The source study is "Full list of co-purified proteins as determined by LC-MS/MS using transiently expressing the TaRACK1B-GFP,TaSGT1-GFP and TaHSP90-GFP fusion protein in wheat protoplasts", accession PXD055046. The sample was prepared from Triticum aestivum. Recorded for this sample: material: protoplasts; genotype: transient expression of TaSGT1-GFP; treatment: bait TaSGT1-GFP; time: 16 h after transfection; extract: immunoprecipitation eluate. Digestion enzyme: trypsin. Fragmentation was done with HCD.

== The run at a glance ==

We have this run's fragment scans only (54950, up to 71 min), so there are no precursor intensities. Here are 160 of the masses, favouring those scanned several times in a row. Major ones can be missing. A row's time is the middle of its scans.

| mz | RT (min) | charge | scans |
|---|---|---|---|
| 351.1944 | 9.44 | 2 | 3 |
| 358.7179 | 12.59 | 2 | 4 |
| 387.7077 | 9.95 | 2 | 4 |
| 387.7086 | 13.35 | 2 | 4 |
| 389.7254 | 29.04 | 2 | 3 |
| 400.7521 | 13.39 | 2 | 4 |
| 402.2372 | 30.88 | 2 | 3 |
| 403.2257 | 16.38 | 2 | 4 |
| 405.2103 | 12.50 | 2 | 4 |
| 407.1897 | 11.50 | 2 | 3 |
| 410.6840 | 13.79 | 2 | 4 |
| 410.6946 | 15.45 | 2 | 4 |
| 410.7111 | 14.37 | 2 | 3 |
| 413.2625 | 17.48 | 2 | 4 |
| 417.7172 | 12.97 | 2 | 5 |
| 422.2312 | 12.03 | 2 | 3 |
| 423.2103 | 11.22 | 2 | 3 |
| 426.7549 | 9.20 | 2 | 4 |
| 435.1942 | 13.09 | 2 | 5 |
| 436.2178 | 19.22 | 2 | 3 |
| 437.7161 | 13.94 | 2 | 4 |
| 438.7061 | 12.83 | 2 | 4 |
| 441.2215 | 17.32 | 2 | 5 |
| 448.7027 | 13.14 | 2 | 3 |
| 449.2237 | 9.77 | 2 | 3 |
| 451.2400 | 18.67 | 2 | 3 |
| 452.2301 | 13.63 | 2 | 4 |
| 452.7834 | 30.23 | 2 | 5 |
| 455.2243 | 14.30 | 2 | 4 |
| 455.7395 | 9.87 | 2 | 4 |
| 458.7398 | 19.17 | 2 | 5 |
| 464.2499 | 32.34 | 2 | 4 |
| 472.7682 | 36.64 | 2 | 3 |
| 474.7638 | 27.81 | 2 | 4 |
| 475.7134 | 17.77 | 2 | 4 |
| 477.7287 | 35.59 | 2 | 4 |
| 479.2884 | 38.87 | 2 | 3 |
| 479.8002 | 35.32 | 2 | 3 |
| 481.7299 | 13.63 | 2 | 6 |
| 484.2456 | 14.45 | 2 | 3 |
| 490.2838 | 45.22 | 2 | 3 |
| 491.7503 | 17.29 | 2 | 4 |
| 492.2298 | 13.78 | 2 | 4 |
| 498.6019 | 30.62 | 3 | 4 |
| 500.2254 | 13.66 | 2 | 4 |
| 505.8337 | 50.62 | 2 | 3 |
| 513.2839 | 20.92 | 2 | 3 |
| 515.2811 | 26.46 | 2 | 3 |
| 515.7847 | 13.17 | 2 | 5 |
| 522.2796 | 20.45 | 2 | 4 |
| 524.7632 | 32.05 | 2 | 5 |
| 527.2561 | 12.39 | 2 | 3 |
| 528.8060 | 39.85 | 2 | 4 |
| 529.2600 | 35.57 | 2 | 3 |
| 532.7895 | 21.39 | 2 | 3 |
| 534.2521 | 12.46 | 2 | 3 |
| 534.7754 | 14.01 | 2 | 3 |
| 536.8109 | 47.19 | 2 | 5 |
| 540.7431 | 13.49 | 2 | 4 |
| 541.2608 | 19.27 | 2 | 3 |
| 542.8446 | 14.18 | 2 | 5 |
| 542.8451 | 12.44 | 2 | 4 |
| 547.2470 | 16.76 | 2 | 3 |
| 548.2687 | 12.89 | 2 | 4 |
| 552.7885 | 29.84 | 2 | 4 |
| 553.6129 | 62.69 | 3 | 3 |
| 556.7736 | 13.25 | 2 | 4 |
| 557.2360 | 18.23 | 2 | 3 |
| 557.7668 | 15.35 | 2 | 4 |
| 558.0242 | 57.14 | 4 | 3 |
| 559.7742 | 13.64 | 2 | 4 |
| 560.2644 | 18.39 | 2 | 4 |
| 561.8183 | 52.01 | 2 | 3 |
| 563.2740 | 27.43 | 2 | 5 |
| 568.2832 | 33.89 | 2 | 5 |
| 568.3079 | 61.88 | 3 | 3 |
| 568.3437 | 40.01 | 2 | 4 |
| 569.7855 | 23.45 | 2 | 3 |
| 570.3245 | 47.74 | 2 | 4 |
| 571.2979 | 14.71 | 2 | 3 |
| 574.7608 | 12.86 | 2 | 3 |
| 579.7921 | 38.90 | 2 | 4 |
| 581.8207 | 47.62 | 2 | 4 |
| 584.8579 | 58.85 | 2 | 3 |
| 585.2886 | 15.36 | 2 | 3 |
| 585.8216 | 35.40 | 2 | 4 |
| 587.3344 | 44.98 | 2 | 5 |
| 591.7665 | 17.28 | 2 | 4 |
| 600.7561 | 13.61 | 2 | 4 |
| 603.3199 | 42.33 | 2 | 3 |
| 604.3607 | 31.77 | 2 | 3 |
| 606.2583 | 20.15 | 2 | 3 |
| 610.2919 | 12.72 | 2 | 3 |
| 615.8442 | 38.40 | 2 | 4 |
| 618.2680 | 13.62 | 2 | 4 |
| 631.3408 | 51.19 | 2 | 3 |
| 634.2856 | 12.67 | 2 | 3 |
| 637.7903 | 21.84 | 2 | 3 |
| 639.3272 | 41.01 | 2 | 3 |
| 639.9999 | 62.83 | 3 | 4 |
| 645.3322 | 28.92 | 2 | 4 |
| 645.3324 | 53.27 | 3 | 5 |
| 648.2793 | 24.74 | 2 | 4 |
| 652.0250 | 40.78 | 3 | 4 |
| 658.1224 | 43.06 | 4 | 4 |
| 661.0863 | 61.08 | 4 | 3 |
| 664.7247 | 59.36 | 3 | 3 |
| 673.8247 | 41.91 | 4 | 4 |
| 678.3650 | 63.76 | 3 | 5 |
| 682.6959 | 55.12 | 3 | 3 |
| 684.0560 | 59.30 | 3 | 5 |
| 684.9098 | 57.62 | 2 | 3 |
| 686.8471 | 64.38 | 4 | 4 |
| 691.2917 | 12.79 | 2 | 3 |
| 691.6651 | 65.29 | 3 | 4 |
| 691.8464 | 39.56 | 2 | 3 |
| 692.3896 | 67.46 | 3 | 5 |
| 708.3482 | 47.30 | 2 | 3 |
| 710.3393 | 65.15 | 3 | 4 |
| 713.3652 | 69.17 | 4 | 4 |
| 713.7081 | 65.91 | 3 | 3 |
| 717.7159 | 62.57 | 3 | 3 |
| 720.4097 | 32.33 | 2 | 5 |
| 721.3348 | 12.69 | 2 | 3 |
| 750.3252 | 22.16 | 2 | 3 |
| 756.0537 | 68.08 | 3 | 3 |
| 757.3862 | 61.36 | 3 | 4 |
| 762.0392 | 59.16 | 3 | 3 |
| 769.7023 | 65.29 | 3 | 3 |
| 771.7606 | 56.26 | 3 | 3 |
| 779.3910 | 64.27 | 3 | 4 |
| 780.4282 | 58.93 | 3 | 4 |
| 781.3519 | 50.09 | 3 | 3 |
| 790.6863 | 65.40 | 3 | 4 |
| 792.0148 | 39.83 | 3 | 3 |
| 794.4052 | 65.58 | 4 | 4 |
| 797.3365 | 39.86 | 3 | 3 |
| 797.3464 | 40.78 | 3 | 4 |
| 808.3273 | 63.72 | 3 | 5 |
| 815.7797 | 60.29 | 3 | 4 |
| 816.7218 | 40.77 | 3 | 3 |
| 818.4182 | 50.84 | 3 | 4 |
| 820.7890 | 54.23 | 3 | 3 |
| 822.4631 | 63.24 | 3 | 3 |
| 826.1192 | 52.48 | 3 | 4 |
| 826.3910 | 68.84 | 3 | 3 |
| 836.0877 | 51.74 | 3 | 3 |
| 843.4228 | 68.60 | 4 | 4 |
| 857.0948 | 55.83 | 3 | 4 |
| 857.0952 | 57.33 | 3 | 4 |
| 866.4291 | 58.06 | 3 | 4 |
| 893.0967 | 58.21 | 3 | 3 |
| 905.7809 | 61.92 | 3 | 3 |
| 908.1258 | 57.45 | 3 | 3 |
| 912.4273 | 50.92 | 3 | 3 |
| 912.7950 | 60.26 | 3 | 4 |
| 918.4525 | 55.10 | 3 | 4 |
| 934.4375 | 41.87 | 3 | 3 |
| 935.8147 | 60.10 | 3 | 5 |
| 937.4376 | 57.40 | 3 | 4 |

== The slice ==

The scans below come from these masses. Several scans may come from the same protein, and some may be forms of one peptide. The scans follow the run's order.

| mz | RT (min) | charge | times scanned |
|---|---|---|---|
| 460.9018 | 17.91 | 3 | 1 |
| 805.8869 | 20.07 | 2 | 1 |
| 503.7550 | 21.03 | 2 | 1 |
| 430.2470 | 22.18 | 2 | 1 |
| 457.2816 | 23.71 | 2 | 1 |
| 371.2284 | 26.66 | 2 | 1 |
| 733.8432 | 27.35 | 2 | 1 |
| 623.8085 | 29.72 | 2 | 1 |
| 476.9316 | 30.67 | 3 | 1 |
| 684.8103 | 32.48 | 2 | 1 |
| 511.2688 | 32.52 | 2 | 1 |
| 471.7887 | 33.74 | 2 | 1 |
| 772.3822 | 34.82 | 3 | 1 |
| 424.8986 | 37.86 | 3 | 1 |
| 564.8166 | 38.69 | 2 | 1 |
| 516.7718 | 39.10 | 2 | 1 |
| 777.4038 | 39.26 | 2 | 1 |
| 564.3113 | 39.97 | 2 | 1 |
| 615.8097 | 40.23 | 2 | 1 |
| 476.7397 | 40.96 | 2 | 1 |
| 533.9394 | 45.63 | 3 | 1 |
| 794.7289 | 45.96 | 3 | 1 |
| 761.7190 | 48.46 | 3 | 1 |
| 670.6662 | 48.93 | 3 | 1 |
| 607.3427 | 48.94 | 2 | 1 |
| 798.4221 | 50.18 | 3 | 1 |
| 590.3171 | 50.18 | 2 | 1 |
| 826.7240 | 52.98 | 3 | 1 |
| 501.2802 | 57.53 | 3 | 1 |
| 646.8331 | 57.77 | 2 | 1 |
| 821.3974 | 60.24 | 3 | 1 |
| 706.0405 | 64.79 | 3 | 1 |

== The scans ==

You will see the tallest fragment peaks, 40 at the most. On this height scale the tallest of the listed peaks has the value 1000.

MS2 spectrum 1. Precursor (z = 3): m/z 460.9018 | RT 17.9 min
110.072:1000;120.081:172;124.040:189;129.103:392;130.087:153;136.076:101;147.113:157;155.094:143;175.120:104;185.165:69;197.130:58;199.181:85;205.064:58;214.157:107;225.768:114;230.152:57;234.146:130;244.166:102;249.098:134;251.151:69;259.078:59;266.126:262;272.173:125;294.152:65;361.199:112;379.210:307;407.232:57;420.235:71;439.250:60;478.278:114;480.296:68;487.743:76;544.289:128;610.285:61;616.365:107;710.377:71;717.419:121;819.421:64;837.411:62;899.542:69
Peptide call: HQIVETEHLM[Oxidation]K
Conf.: very strong
From: Clp R domain-containing protein (LOC123093995, A0A3B6IZS6)
Fragment annotation: imm H 110.072 | y1-H2O 129.103 | y1-NH3 130.087 | y1 147.113 | y2-CH4SO 230.152 | b2-NH3 249.098 | internal HL 251.151 | b2 266.126 | y2 294.152 | b3-H2O 361.199 | b3 379.210 | y3 407.232 | b4 478.278 | y4-CH4SO 480.296 | b8++ 487.743 | y4 544.289 | b7 837.411

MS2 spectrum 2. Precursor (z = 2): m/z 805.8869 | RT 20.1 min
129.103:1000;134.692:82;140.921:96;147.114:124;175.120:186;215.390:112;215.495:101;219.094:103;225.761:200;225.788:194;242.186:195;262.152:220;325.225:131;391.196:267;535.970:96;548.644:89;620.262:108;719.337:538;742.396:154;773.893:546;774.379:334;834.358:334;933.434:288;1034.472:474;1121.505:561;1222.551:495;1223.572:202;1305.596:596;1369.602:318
Peptide call: KIM[Oxidation]TSTVDVNDESR
Conf.: very strong
From: DNA/RNA-binding protein Alba-like domain-containing protein (CFC21_023333, A0A9R1EDP7)
Fragment annotation: y1 175.120 | b2 242.186 | y2 262.152 | b3-CH4SO 325.225 | y3 391.196 | y5 620.262 | y6 719.337 | p-CH4SO++ 773.893 | y7 834.358 | y8 933.434 | y9 1034.472 | y10 1121.505 | y11 1222.551 | y12-CH4SO 1305.596 | y12 1369.602

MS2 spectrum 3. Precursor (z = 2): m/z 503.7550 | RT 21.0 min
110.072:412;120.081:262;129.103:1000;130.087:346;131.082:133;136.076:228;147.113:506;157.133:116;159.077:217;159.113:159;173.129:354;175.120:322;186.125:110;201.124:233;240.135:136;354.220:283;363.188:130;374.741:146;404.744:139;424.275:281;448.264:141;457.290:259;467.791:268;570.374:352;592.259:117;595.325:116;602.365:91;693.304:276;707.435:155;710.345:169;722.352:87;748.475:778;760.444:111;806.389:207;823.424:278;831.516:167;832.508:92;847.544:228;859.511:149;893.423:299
Peptide call: LSLTNDTDK
Conf.: very strong
From: Clp R domain-containing protein (LOC123093995, A0A3B6IZS6)
Fragment annotation: y1-H2O 129.103 | y1-NH3 130.087 | y1 147.113 | a2 173.129 | b2 201.124 | y3 363.188 | y5 592.259 | y6 693.304 | y7 806.389 | y8 893.423

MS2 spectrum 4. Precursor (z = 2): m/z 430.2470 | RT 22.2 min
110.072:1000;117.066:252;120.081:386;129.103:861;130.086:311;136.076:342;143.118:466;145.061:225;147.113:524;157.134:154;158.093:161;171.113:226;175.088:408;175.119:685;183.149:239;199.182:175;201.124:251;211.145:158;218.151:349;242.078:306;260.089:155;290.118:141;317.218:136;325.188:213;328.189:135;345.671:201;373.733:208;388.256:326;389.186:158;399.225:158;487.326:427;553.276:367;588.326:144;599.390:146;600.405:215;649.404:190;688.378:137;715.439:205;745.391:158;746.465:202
Peptide call: GSDIVAVAK
Conf.: very strong
From: RNA helicase (LOC123077632, A0A3B6GPI4)
Fragment annotation: a2 117.066 | y1-H2O 129.103 | y1-NH3 130.086 | b2 145.061 | y1 147.113 | y2-NH3 201.124 | y2 218.151 | b3-H2O 242.078 | b3 260.089 | y3 317.218 | internal DIV 328.189 | y4 388.256 | internal DIVA 399.225 | y5 487.326 | y6 600.405 | y7 715.439

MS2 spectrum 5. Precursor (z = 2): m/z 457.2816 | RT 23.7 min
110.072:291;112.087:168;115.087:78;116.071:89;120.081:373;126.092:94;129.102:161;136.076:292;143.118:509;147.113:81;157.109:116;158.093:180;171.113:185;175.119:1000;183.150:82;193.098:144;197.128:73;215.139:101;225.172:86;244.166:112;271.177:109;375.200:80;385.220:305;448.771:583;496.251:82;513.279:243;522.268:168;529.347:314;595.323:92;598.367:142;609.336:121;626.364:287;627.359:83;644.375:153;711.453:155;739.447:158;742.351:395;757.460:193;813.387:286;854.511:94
Peptide call: RLDQILR
Conf.: very strong
From: RNA helicase (LOC123077632, A0A3B6GPI4)
Fragment annotation: imm R-NH3 112.087 | y1-H2O 157.109 | y1-NH3 158.093 | y1 175.119 | y2-NH3 271.177 | b3 385.220 | p-NH3++ 448.771 | b4-NH3 496.251 | b4 513.279 | y4 529.347 | a5 598.367 | b5-NH3 609.336 | b5 626.364 | y5 644.375 | a6 711.453 | b6 739.447 | y6 757.460

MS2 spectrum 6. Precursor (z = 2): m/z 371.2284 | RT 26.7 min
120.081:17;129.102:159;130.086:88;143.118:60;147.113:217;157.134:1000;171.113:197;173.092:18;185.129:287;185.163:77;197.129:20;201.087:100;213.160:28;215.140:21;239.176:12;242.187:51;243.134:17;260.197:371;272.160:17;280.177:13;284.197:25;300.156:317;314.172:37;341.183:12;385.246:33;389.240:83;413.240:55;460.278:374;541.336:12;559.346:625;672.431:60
Peptide call: no reliable match

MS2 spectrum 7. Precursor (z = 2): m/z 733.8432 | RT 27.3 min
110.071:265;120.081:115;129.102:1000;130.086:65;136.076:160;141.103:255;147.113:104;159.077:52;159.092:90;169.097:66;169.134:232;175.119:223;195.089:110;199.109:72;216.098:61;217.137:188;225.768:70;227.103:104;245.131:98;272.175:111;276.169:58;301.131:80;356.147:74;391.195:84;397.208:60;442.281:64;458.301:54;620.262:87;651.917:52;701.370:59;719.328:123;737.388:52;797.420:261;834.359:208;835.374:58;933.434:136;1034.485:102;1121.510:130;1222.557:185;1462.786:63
Relative to scan 2, the neutral mass is about 144.09 Da lighter. Recurring here: scan 2's y3, y5, y6, y7, y8, y9, y10 and y11.
Peptide call: IMTSTVDVNDESR
Conf.: very strong
From: DNA/RNA-binding protein Alba-like domain-containing protein (CFC21_023333, A0A9R1EDP7)
Fragment annotation: y1 175.119 | a2 217.137 | b2 245.131 | y3 391.195 | y5 620.262 | y6 719.328 | y7 834.359 | y8 933.434 | y9 1034.485 | y10 1121.510 | y11 1222.557

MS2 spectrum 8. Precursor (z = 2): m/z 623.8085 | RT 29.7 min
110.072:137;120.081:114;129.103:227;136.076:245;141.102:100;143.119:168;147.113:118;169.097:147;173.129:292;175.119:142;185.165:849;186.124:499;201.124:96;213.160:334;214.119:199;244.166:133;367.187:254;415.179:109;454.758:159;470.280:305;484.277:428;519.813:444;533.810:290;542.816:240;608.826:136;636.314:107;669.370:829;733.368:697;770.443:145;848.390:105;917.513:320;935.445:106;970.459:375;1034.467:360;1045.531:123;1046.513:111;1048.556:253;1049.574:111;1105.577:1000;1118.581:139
Peptide call: VLGEDPGSM[Oxidation]LGR
Conf.: strong
From: Clp R domain-containing protein (LOC123093995, A0A3B6IZS6)
Fragment annotation: y1 175.119 | a2 185.165 | b2 213.160 | y7++ 367.187 | y6 636.314 | y7-CH4SO 669.370 | y7 733.368 | y8 848.390 | y10-CH4SO 970.459 | y10 1034.467

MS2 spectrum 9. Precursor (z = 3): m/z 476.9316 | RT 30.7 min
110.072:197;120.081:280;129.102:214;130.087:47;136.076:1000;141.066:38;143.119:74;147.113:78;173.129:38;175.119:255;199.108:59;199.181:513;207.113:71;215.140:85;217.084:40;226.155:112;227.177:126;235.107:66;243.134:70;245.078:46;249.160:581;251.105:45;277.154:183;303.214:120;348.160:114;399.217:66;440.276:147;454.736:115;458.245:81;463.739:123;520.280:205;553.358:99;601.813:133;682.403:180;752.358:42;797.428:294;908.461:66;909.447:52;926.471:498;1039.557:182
Peptide call: LLYLEDELHKR
Conf.: very strong
From: Clp R domain-containing protein (LOC123093995, A0A3B6IZS6)
Fragment annotation: imm H 110.072 | imm Y 136.076 | y1 175.119 | a2 199.181 | internal LE-CO 215.140 | internal ED-CO 217.084 | b2 227.177 | internal LE 243.134 | internal ED 245.078 | internal LY-CO 249.160 | internal LY 277.154 | y2 303.214 | y6++ 399.217 | y3 440.276 | y7-H2O++ 454.736 | y7++ 463.739 | y8++ 520.280 | y4 553.358 | y9++ 601.813 | y5 682.403 | y6 797.428 | y7-H2O 908.461 | y7-NH3 909.447 | y7 926.471 | y8 1039.557

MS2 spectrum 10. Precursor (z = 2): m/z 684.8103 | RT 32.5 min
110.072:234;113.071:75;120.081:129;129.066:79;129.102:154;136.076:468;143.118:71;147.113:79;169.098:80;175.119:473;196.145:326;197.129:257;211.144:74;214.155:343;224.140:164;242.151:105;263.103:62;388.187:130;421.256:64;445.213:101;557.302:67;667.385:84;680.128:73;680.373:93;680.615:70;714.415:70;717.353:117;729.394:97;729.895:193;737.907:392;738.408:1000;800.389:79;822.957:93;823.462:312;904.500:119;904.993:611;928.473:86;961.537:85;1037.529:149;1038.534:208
Peptide call: FDELM[Oxidation]AAAAEER
Conf.: strong
From: DNA/RNA-binding protein Alba-like domain-containing protein (CFC21_023333, A0A9R1EDP7)
Fragment annotation: imm F 120.081 | y1 175.119 | b2 263.103 | y7 717.353 | y8-CH4SO 800.389

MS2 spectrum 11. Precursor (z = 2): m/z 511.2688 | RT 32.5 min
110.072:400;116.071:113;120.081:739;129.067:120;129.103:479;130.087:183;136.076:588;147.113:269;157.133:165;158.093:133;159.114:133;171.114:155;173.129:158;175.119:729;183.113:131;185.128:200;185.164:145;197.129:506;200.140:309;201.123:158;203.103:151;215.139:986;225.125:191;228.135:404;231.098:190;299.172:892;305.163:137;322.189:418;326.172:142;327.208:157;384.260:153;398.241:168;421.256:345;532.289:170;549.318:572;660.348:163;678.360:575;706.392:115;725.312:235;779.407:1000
Peptide call: ELTEQVFR
Conf.: very strong
From: RNA helicase (CFC21_034398, A0A9R1JL27)
Fragment annotation: imm F 120.081 | y1-NH3 158.093 | y1 175.119 | internal QV-CO 200.140 | internal TE-CO 203.103 | a2 215.139 | b2-H2O 225.125 | internal QV 228.135 | internal TE 231.098 | y2-NH3 305.163 | y2 322.189 | b3-H2O 326.172 | y3 421.256 | y4-NH3 532.289 | y4 549.318 | y5-H2O 660.348 | y5 678.360 | y6 779.407

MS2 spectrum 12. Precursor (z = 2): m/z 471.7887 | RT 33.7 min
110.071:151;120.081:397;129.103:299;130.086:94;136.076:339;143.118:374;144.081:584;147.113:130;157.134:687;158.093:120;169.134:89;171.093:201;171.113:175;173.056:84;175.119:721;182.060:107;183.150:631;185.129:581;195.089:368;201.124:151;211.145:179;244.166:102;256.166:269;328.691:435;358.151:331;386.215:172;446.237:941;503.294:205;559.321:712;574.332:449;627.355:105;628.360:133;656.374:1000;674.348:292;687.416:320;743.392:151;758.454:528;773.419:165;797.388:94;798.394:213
Peptide call: ALALALQSR
Conf.: strong
From: serine O-acetyltransferase (LOC123070763, A0A9R1JV10)
Fragment annotation: a2 157.134 | y1-NH3 158.093 | y1 175.119 | b2 185.129 | b3 256.166 | y4 503.294 | y5 574.332 | y6 687.416 | y7 758.454

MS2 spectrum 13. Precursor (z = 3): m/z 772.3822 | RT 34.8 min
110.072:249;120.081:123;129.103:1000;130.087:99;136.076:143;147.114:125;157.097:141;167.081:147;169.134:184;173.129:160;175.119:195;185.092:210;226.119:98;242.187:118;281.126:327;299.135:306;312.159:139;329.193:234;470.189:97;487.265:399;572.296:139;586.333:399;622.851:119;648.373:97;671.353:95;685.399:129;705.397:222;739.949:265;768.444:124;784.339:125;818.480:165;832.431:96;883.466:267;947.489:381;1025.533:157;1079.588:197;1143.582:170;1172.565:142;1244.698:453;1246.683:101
Peptide call: LKPQEDSLNM[Oxidation]PVDM[Oxidation]VVGTPGR
Conf.: strong
From: RNA helicase (CFC21_034398, A0A9R1JL27)
Fragment annotation: y1 175.119 | b2 242.187 | internal PVD 312.159 | y3 329.193 | internal PQED 470.189 | y5 487.265 | y11++ 572.296 | y6 586.333 | y7 685.399 | y8 832.431 | y9-CH4SO 883.466 | b9 1025.533 | y11-CH4SO 1079.588 | y11 1143.582 | b10 1172.565

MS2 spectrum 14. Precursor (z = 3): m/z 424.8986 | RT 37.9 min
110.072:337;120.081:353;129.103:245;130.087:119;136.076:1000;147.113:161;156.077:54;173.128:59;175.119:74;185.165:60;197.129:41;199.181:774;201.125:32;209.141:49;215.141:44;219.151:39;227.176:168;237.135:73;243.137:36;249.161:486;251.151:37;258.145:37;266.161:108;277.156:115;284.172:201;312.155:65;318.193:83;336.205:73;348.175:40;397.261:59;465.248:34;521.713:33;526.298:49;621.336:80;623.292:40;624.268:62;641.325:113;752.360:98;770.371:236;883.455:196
Compared with scan 9, the neutral mass is about 156.10 Da lighter. Shared peaks include scan 9's b2. Shifted by that mass: that scan's y2 to 147.113 (y1 here), y3 to 284.172 (y2 here), y4 to 397.261 (y3 here), y5 to 526.298 (y4 here), y6 to 641.325 (y5 here).
Peptide call: LLYLEDELHK
Conf.: very strong
From: Clp R domain-containing protein (LOC123093995, A0A3B6IZS6)
Fragment annotation: imm H 110.072 | y1-H2O 129.103 | y1-NH3 130.087 | imm Y 136.076 | y1 147.113 | a2 199.181 | internal LE-CO 215.141 | b2 227.176 | internal LE 243.137 | internal LY-CO 249.161 | internal LH 251.151 | y2-H2O 266.161 | internal LY 277.156 | y2 284.172 | y3 397.261 | y4 526.298 | y5 641.325 | y6-H2O 752.360 | y6 770.371 | y7 883.455

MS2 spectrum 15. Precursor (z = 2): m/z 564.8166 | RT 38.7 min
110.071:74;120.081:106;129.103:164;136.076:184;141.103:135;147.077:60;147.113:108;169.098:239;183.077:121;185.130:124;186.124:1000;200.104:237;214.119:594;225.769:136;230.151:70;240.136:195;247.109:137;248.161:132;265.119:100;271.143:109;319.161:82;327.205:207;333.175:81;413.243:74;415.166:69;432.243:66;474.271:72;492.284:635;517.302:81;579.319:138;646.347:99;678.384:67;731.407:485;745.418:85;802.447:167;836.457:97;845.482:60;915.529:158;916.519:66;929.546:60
Peptide call: AQALVEALEGK
Conf.: strong
From: E3 UFM1-protein ligase 1 homolog (CFC21_010139, A0A9R1DJZ6)
Fragment annotation: y1-H2O 129.103 | y1 147.113 | b2-NH3 183.077 | y2-H2O 186.124 | b2 200.104 | b3 271.143 | y3 333.175 | y5 517.302 | y6 646.347 | y7 745.418 | y9 929.546

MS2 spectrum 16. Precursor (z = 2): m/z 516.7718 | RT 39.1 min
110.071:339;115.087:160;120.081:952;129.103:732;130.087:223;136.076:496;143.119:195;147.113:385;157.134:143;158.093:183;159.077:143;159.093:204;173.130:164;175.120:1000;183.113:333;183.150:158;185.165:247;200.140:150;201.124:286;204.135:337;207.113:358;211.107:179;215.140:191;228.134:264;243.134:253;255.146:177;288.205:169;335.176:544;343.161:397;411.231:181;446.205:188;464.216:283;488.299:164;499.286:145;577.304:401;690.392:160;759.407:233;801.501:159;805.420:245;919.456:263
Peptide call: LNDILEMGK
Conf.: very strong
From: RNA helicase (LOC123077632, A0A3B6GPI4)
Fragment annotation: y1-H2O 129.103 | y1-NH3 130.087 | y1 147.113 | a2 200.140 | y2 204.135 | b2-NH3 211.107 | b2 228.134 | y3 335.176 | b3 343.161 | y4-H2O 446.205 | y4 464.216 | y5 577.304 | y6 690.392 | y7 805.420 | y8 919.456

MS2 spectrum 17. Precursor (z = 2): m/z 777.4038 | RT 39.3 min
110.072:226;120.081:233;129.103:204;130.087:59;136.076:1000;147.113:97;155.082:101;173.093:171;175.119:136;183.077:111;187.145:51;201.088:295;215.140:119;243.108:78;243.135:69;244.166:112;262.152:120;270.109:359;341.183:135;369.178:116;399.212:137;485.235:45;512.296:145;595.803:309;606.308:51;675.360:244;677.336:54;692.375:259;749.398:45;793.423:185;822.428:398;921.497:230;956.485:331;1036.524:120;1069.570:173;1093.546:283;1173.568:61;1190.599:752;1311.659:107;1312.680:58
Peptide call: LEGGQLYTPAYVSR
Conf.: very strong
From: E3 UFM1-protein ligase 1 homolog (CFC21_010139, A0A9R1DJZ6)
Fragment annotation: imm Y 136.076 | y1 175.119 | a2 215.140 | internal GGQ 243.108 | b2 243.135 | y2 262.152 | b5 485.235 | y6 692.375 | y7 793.423 | y8 956.485 | y9 1069.570

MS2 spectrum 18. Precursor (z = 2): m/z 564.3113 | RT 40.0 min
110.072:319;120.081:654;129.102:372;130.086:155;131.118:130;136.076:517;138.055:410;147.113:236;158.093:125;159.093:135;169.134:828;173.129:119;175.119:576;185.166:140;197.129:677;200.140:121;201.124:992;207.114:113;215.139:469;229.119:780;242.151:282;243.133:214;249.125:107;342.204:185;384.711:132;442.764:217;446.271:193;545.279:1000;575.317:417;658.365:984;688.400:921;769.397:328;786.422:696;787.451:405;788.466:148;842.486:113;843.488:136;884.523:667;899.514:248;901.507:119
Peptide call: DLLQIGNQAR
Conf.: very strong
Fragment annotation: y1-NH3 158.093 | y1 175.119 | a2 201.124 | b2 229.119 | b3 342.204 | y5 545.279 | y6 658.365 | y7-NH3 769.397 | y7 786.422 | y8 899.514

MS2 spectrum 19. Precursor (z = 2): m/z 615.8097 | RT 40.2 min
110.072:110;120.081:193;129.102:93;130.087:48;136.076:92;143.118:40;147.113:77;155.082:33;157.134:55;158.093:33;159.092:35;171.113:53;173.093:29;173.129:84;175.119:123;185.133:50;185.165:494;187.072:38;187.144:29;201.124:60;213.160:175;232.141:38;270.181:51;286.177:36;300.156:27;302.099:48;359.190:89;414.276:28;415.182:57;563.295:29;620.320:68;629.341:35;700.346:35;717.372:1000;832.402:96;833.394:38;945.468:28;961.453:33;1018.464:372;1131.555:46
Relative to scan 8, this peptide measures about 16.00 Da lighter. The peaks in common include scan 8's b2 and y1. Shifted by that mass, divided by the ion's charge: that scan's y6 to 620.320, y7 to 717.372, y7++ to 359.190, y8 to 832.402, y10 to 1018.464.
Peptide call: VLGEDPGSMLGR
Conf.: very strong
From: Clp R domain-containing protein (LOC123093995, A0A3B6IZS6)
Fragment annotation: internal LG-CO 143.118 | internal PG 155.082 | y1-NH3 158.093 | internal LG 171.113 | y1 175.119 | a2 185.165 | internal GE 187.072 | b2 213.160 | y2 232.141 | b3 270.181 | internal LGE 300.156 | internal GED 302.099 | y7++ 359.190 | internal LGED 415.182 | y5 563.295 | y6 620.320 | y7-NH3 700.346 | y7 717.372 | y8 832.402 | y10 1018.464 | y11 1131.555

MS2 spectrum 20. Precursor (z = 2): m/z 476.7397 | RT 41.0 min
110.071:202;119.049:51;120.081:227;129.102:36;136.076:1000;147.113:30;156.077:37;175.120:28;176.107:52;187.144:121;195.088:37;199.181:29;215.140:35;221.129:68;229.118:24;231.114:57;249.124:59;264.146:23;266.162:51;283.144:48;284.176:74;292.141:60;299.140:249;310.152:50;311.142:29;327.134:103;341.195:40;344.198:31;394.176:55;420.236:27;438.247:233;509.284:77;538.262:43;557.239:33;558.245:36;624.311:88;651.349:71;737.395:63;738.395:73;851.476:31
Peptide call: DSVLSEFR
Conf.: strong
From: RNA helicase (LOC123077632, A0A3B6GPI4)
Fragment annotation: imm F 120.081 | y1 175.120 | y4 538.262 | y5 651.349

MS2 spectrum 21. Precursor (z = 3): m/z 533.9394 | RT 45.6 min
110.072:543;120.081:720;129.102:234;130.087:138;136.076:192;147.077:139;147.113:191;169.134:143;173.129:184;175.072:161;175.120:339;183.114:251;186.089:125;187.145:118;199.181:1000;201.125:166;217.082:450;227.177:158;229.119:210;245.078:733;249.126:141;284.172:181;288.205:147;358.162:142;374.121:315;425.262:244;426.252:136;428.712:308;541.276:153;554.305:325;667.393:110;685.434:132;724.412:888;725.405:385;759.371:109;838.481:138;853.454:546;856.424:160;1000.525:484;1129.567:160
Peptide call: LIDEEFEGIEHLR
Conf.: very strong
From: RNA helicase (CFC21_034398, A0A9R1JL27)
Fragment annotation: imm H 110.072 | imm F 120.081 | y1 175.120 | a2 199.181 | internal ID-CO 201.125 | internal DE-CO 217.082 | b2 227.177 | internal ID 229.119 | internal DE 245.078 | y2 288.205 | internal IDE 358.162 | internal DEE 374.121 | y3 425.262 | y4 554.305 | y5 667.393 | y6 724.412 | y7 853.454 | y8 1000.525 | y9 1129.567

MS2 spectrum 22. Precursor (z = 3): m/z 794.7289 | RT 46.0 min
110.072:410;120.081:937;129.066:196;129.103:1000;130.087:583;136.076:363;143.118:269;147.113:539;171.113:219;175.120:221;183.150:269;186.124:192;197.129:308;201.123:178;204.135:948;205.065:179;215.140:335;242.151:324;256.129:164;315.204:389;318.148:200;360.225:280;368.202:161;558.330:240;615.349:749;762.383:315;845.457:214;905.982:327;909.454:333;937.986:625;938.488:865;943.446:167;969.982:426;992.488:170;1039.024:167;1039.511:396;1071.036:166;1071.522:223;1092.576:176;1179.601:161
Peptide call: AGLSDPNRPIASFM[Oxidation]FM[Oxidation]GPTGVGK
Conf.: strong
From: Clp R domain-containing protein (LOC123093995, A0A3B6IZS6)
Fragment annotation: imm F 120.081 | b2 129.066 | y1-H2O 129.103 | y1-NH3 130.087 | internal GL-CO 143.118 | y1 147.113 | internal GL 171.113 | y2-H2O 186.124 | internal LS 201.123 | y2 204.135 | internal M[Oxidation]G 205.065 | b3 242.151 | internal GPT 256.129 | y4 360.225 | internal PNR 368.202 | y6 558.330 | y7 615.349 | y8 762.383 | y9-CH4SO 845.457 | y9 909.454 | y18-CH4SO++ 937.986 | y18-CH4SO++ iso1 938.488 | y18++ 969.982 | y10-CH4SO 992.488 | b11 1092.576 | b12 1179.601

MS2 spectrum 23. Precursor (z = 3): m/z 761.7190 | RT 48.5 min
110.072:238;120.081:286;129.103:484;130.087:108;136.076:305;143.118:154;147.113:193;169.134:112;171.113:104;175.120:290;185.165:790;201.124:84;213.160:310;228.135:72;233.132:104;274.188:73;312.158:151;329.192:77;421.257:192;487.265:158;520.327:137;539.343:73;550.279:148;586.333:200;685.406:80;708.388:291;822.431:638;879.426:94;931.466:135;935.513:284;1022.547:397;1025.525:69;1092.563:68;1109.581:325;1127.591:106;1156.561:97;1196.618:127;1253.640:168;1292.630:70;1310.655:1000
Against scan 13, this peptide measures about 31.99 Da lighter. Shared peaks include that scan's b9, y1, y3, y5, y6 and y7.
Peptide call: LKPQEDSLNMPVDMVVGTPGR
Conf.: strong
From: RNA helicase (CFC21_034398, A0A9R1JL27)
Fragment annotation: y1 175.120 | y3 329.192 | y5 487.265 | y6 586.333 | y7 685.406 | y9 931.466 | b9 1025.525 | y11-H2O 1109.581 | y11 1127.591 | b10 1156.561 | b11 1253.640

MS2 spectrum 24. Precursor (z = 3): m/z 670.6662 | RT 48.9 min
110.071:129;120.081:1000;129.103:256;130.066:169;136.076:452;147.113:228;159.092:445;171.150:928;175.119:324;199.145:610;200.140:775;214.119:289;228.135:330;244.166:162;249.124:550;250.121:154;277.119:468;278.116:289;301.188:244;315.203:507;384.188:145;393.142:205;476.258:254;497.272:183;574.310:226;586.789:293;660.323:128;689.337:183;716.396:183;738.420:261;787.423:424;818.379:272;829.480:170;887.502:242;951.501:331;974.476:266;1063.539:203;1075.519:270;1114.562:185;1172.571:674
Peptide call: VVVNYDFPTGVEDYVHR selected as M+1
Conf.: very strong
From: RNA helicase (LOC123077632, A0A3B6GPI4)
Fragment annotation: imm H 110.071 | imm F 120.081 | imm Y 136.076 | a2 171.150 | y1 175.119 | b2 199.145 | internal VN 214.119 | internal NY-CO 250.121 | internal NY 278.116 | internal NYD 393.142 | y4 574.310 | y10++ 586.789 | y11++ 660.323 | y5 689.337 | y6 818.379 | y8 974.476 | y9 1075.519 | y10 1172.571

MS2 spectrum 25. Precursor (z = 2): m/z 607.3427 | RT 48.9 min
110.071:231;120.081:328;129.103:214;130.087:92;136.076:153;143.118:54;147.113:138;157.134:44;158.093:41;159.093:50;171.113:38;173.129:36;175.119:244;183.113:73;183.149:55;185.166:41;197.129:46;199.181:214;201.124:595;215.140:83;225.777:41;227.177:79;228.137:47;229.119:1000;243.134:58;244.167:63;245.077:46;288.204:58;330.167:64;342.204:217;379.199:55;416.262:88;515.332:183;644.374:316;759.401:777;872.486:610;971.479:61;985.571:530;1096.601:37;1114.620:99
Peptide call: VELLDEVQIR
Conf.: very strong
From: D-lactate dehydrogenase (cytochrome) (LOC123145879, A0A3B6QM04)
Fragment annotation: y1-NH3 158.093 | y1 175.119 | internal LL-CO 199.181 | a2 201.124 | internal EL-CO 215.140 | internal LL 227.177 | b2 229.119 | internal EL 243.134 | internal DE 245.077 | y2 288.204 | b3 342.204 | y3 416.262 | y4 515.332 | y5 644.374 | y6 759.401 | y7 872.486 | y8 985.571 | y9-H2O 1096.601 | y9 1114.620

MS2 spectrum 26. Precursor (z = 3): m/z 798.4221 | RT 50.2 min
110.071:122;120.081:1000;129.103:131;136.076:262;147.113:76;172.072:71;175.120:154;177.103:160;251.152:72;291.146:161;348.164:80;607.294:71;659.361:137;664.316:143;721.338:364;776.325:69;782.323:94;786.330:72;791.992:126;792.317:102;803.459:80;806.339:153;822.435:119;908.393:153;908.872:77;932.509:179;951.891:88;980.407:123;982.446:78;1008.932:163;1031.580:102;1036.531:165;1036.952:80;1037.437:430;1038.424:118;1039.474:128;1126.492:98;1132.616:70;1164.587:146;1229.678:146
Peptide call: RFQQVYVDQPTVEDTVSILR
Conf.: strong
From: Clp R domain-containing protein (LOC123093995, A0A3B6IZS6)
Fragment annotation: imm F 120.081 | imm Y 136.076 | y1 175.120 | b5 659.361 | y7 803.459 | b6 822.435 | y8 932.509 | y9 1031.580 | b8 1036.531 | y10 1132.616 | b9 1164.587 | y11 1229.678

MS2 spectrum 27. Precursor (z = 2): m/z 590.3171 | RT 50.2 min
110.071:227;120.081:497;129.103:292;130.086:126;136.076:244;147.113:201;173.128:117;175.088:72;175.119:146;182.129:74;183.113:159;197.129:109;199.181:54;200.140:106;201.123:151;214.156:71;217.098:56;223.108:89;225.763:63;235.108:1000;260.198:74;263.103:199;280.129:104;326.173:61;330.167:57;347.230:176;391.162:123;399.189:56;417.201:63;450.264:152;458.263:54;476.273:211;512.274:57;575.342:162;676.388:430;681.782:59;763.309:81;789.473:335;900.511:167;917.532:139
Peptide call: DFQITVESLK
Conf.: very strong
From: Clp R domain-containing protein (LOC123093995, A0A3B6IZS6)
Fragment annotation: imm F 120.081 | y1-H2O 129.103 | y1-NH3 130.086 | y1 147.113 | internal TV-CO 173.128 | internal TV-H2O 183.113 | internal TV 201.123 | a2 235.108 | y2 260.198 | b2 263.103 | internal TVE 330.167 | y3 347.230 | b3 391.162 | internal TVES 417.201 | y8-H2O++ 450.264 | y4-H2O 458.263 | y4 476.273 | y5 575.342 | y6 676.388 | y7 789.473 | y8-NH3 900.511 | y8 917.532

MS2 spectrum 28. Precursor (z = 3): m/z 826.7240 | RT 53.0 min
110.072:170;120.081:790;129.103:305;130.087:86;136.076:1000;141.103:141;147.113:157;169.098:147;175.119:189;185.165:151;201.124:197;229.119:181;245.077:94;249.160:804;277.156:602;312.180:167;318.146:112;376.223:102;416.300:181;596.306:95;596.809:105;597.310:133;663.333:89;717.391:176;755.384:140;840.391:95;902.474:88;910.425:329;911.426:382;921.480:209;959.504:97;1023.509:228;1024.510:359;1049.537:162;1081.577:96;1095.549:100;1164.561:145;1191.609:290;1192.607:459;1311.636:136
Peptide call: YLVLDEADTM[Oxidation]FDQGFGEDIRK
Conf.: strong
From: RNA helicase (CFC21_034398, A0A9R1JL27)
Fragment annotation: imm F 120.081 | y1-H2O 129.103 | y1-NH3 130.087 | imm Y 136.076 | y1 147.113 | internal LD-CO 201.124 | internal LD 229.119 | internal DE 245.077 | a2 249.160 | b2 277.156 | b3 376.223 | y3 416.300 | y6 717.391 | y8 921.480 | y9 1049.537 | y10 1164.561 | y11 1311.636

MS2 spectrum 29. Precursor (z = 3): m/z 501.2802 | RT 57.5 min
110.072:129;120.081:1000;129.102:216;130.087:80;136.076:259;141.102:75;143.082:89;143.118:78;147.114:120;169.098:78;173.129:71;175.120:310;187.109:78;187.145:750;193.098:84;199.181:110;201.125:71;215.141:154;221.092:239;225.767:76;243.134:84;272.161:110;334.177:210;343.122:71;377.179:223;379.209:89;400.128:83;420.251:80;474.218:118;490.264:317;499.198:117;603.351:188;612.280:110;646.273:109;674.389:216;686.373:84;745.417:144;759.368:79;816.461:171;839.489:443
Peptide call: ISDSALVAAALLSDR
Conf.: very strong
From: Clp R domain-containing protein (LOC123093995, A0A3B6IZS6)
Fragment annotation: a2 173.129 | y1 175.120 | b2 201.125 | internal SAL 272.161 | y3 377.179 | b5 474.218 | y4 490.264 | y5 603.351 | y6 674.389 | b7 686.373 | y7 745.417 | y8 816.461

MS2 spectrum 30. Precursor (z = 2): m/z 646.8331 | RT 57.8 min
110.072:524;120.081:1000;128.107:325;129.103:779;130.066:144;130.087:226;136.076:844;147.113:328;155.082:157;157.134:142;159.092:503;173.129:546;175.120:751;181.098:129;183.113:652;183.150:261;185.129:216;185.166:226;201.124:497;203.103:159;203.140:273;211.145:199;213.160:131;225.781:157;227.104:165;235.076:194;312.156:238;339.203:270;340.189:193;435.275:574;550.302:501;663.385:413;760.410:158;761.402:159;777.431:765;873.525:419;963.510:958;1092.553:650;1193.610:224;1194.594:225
Peptide call: VTEWNLDFLR
Conf.: very strong
From: Phospho-2-dehydro-3-deoxyheptonate aldolase (CFC21_006997, A0A9R1DD90)
Fragment annotation: imm F 120.081 | imm W 159.092 | a2 173.129 | y1 175.120 | b2-H2O 183.113 | b2 201.124 | b3-H2O 312.156 | y3 435.275 | y4 550.302 | y5 663.385 | y6-NH3 760.410 | y6 777.431 | y7 963.510 | y8 1092.553 | y9 1193.610

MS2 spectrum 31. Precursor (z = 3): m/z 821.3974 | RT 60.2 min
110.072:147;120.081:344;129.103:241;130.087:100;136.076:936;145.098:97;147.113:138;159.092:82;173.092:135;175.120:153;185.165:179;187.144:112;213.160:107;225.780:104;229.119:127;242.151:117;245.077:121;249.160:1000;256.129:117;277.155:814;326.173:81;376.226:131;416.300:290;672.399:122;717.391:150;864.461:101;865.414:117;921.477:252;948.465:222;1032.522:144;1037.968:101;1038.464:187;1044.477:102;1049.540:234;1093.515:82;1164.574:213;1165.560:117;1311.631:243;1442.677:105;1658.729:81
Relative to scan 28, this peptide measures about 15.98 Da lighter. The peaks in common include that scan's b3, y1, y3, y6, y8, y9, y10 and y11.
Peptide call: YLVLDEADTMFDQGFGEDIRK
Conf.: strong
From: RNA helicase (CFC21_034398, A0A9R1JL27)
Fragment annotation: imm F 120.081 | y1-H2O 129.103 | y1-NH3 130.087 | imm Y 136.076 | y1 147.113 | internal LV-CO 185.165 | internal LV 213.160 | internal LD 229.119 | internal DE 245.077 | a2 249.160 | b2 277.155 | b3 376.226 | y3 416.300 | y6 717.391 | y7 864.461 | y8 921.477 | y9-NH3 1032.522 | y9 1049.540 | y19++ 1093.515 | y10 1164.574 | y11 1311.631 | y12 1442.677

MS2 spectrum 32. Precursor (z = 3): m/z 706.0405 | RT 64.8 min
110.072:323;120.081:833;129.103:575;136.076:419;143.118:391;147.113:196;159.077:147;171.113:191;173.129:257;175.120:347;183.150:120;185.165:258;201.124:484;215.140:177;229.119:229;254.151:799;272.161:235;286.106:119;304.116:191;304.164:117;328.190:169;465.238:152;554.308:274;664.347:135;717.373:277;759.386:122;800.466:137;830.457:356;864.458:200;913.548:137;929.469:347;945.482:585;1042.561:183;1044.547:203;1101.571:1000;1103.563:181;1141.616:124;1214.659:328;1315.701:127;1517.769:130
Peptide call: ASLVDLSDTLGVDLYHIER
Conf.: strong
From: E3 UFM1-protein ligase 1 homolog (CFC21_010139, A0A9R1DJZ6)
Fragment annotation: imm H 110.072 | imm Y 136.076 | internal LG-CO 143.118 | b2 159.077 | internal LG 171.113 | internal SL-CO 173.129 | y1 175.120 | internal SL 201.124 | internal TL 215.140 | internal DL 229.119 | b3-H2O 254.151 | b3 272.161 | internal SDT-H2O 286.106 | internal SDT 304.116 | y2 304.164 | internal LVD 328.190 | y4 554.308 | y5 717.373 | y13++ 759.386 | y6 830.457 | y7 945.482 | y8 1044.547 | y9 1101.571 | y10 1214.659 | y11 1315.701 | y13 1517.769

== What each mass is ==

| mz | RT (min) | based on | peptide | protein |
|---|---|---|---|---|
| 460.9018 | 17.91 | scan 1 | HQIVETEHLM[Oxidation]K | Clp R domain-containing protein (A0A3B6IZS6) |
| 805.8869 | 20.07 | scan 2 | KIM[Oxidation]TSTVDVNDESR | DNA/RNA-binding protein Alba-like domain-containing protein (A0A9R1EDP7) |
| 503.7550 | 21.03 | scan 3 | LSLTNDTDK | Clp R domain-containing protein (A0A3B6IZS6) |
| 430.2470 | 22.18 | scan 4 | GSDIVAVAK | RNA helicase (A0A3B6GPI4) |
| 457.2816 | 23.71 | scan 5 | RLDQILR | RNA helicase (A0A3B6GPI4) |
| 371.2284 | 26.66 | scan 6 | no label | - |
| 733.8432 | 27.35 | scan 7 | IMTSTVDVNDESR | DNA/RNA-binding protein Alba-like domain-containing protein (A0A9R1EDP7) |
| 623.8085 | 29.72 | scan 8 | VLGEDPGSM[Oxidation]LGR | Clp R domain-containing protein (A0A3B6IZS6) |
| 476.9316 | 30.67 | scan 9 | LLYLEDELHKR | Clp R domain-containing protein (A0A3B6IZS6) |
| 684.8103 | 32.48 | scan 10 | FDELM[Oxidation]AAAAEER | DNA/RNA-binding protein Alba-like domain-containing protein (A0A9R1EDP7) |
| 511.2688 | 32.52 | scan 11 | ELTEQVFR | RNA helicase (A0A9R1JL27) |
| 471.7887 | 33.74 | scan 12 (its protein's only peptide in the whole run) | ALALALQSR | serine O-acetyltransferase (A0A9R1JV10) (rests on one peptide) |
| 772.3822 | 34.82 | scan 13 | LKPQEDSLNM[Oxidation]PVDM[Oxidation]VVGTPGR | RNA helicase (A0A9R1JL27) |
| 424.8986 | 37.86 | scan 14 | LLYLEDELHK | Clp R domain-containing protein (A0A3B6IZS6) |
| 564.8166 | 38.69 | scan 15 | AQALVEALEGK | E3 UFM1-protein ligase 1 homolog (A0A9R1DJZ6) |
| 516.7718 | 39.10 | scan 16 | LNDILEMGK | RNA helicase (A0A3B6GPI4) |
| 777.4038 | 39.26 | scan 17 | LEGGQLYTPAYVSR | E3 UFM1-protein ligase 1 homolog (A0A9R1DJZ6) |
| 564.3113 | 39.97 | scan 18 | DLLQIGNQAR | - |
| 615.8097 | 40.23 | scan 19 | VLGEDPGSMLGR | Clp R domain-containing protein (A0A3B6IZS6) |
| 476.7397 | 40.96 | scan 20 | DSVLSEFR | RNA helicase (A0A3B6GPI4) |
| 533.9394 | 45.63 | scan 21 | LIDEEFEGIEHLR | RNA helicase (A0A9R1JL27) |
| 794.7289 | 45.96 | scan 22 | AGLSDPNRPIASFM[Oxidation]FM[Oxidation]GPTGVGK | Clp R domain-containing protein (A0A3B6IZS6) |
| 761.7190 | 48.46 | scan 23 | LKPQEDSLNMPVDMVVGTPGR | RNA helicase (A0A9R1JL27) |
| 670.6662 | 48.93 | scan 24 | VVVNYDFPTGVEDYVHR selected as M+1 | RNA helicase (A0A3B6GPI4) |
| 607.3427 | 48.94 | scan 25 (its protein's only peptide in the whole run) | VELLDEVQIR | D-lactate dehydrogenase (cytochrome) (A0A3B6QM04) (rests on one peptide) |
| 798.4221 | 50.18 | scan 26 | RFQQVYVDQPTVEDTVSILR | Clp R domain-containing protein (A0A3B6IZS6) |
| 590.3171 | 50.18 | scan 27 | DFQITVESLK | Clp R domain-containing protein (A0A3B6IZS6) |
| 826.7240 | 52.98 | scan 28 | YLVLDEADTM[Oxidation]FDQGFGEDIRK | RNA helicase (A0A9R1JL27) |
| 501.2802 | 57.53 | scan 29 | ISDSALVAAALLSDR | Clp R domain-containing protein (A0A3B6IZS6) |
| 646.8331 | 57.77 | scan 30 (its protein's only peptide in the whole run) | VTEWNLDFLR | Phospho-2-dehydro-3-deoxyheptonate aldolase (A0A9R1DD90) (rests on one peptide) |
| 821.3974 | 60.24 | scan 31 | YLVLDEADTMFDQGFGEDIRK | RNA helicase (A0A9R1JL27) |
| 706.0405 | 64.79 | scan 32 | ASLVDLSDTLGVDLYHIER | E3 UFM1-protein ligase 1 homolog (A0A9R1DJZ6) |

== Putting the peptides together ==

- Scans 1, 3, 8, 9, 14, 19, 22, 26, 27 and 29: 9 peptides of Clp R domain-containing protein (LOC123093995, A0A3B6IZS6). These scans cover residues 106-116, 154-165, 208-217, 412-431, 445-459, 507-515, 643-653 and 673-695 of its 975 residues.
- Scans 2, 7 and 10: 3 peptides of DNA/RNA-binding protein Alba-like domain-containing protein (CFC21_023333, A0A9R1EDP7). These scans cover residues 77-90 and 109-120 of its 132 residues.
- Scans 4, 5, 16, 20 and 24: 5 peptides of RNA helicase (LOC123077632, A0A3B6GPI4). These scans cover residues 201-209, 297-305, 398-404, 448-455 and 479-495 of its 653 residues.
- Scans 11, 13, 21, 23, 28 and 31: 4 peptides of RNA helicase (CFC21_034398, A0A9R1JL27). These scans cover residues 182-189, 211-231, 248-268 and 301-313 of its 640 residues.
- Scans 15, 17 and 32: 3 peptides of E3 UFM1-protein ligase 1 homolog (CFC21_010139, A0A9R1DJZ6). These scans cover residues 75-93, 167-180 and 694-704 of its 853 residues.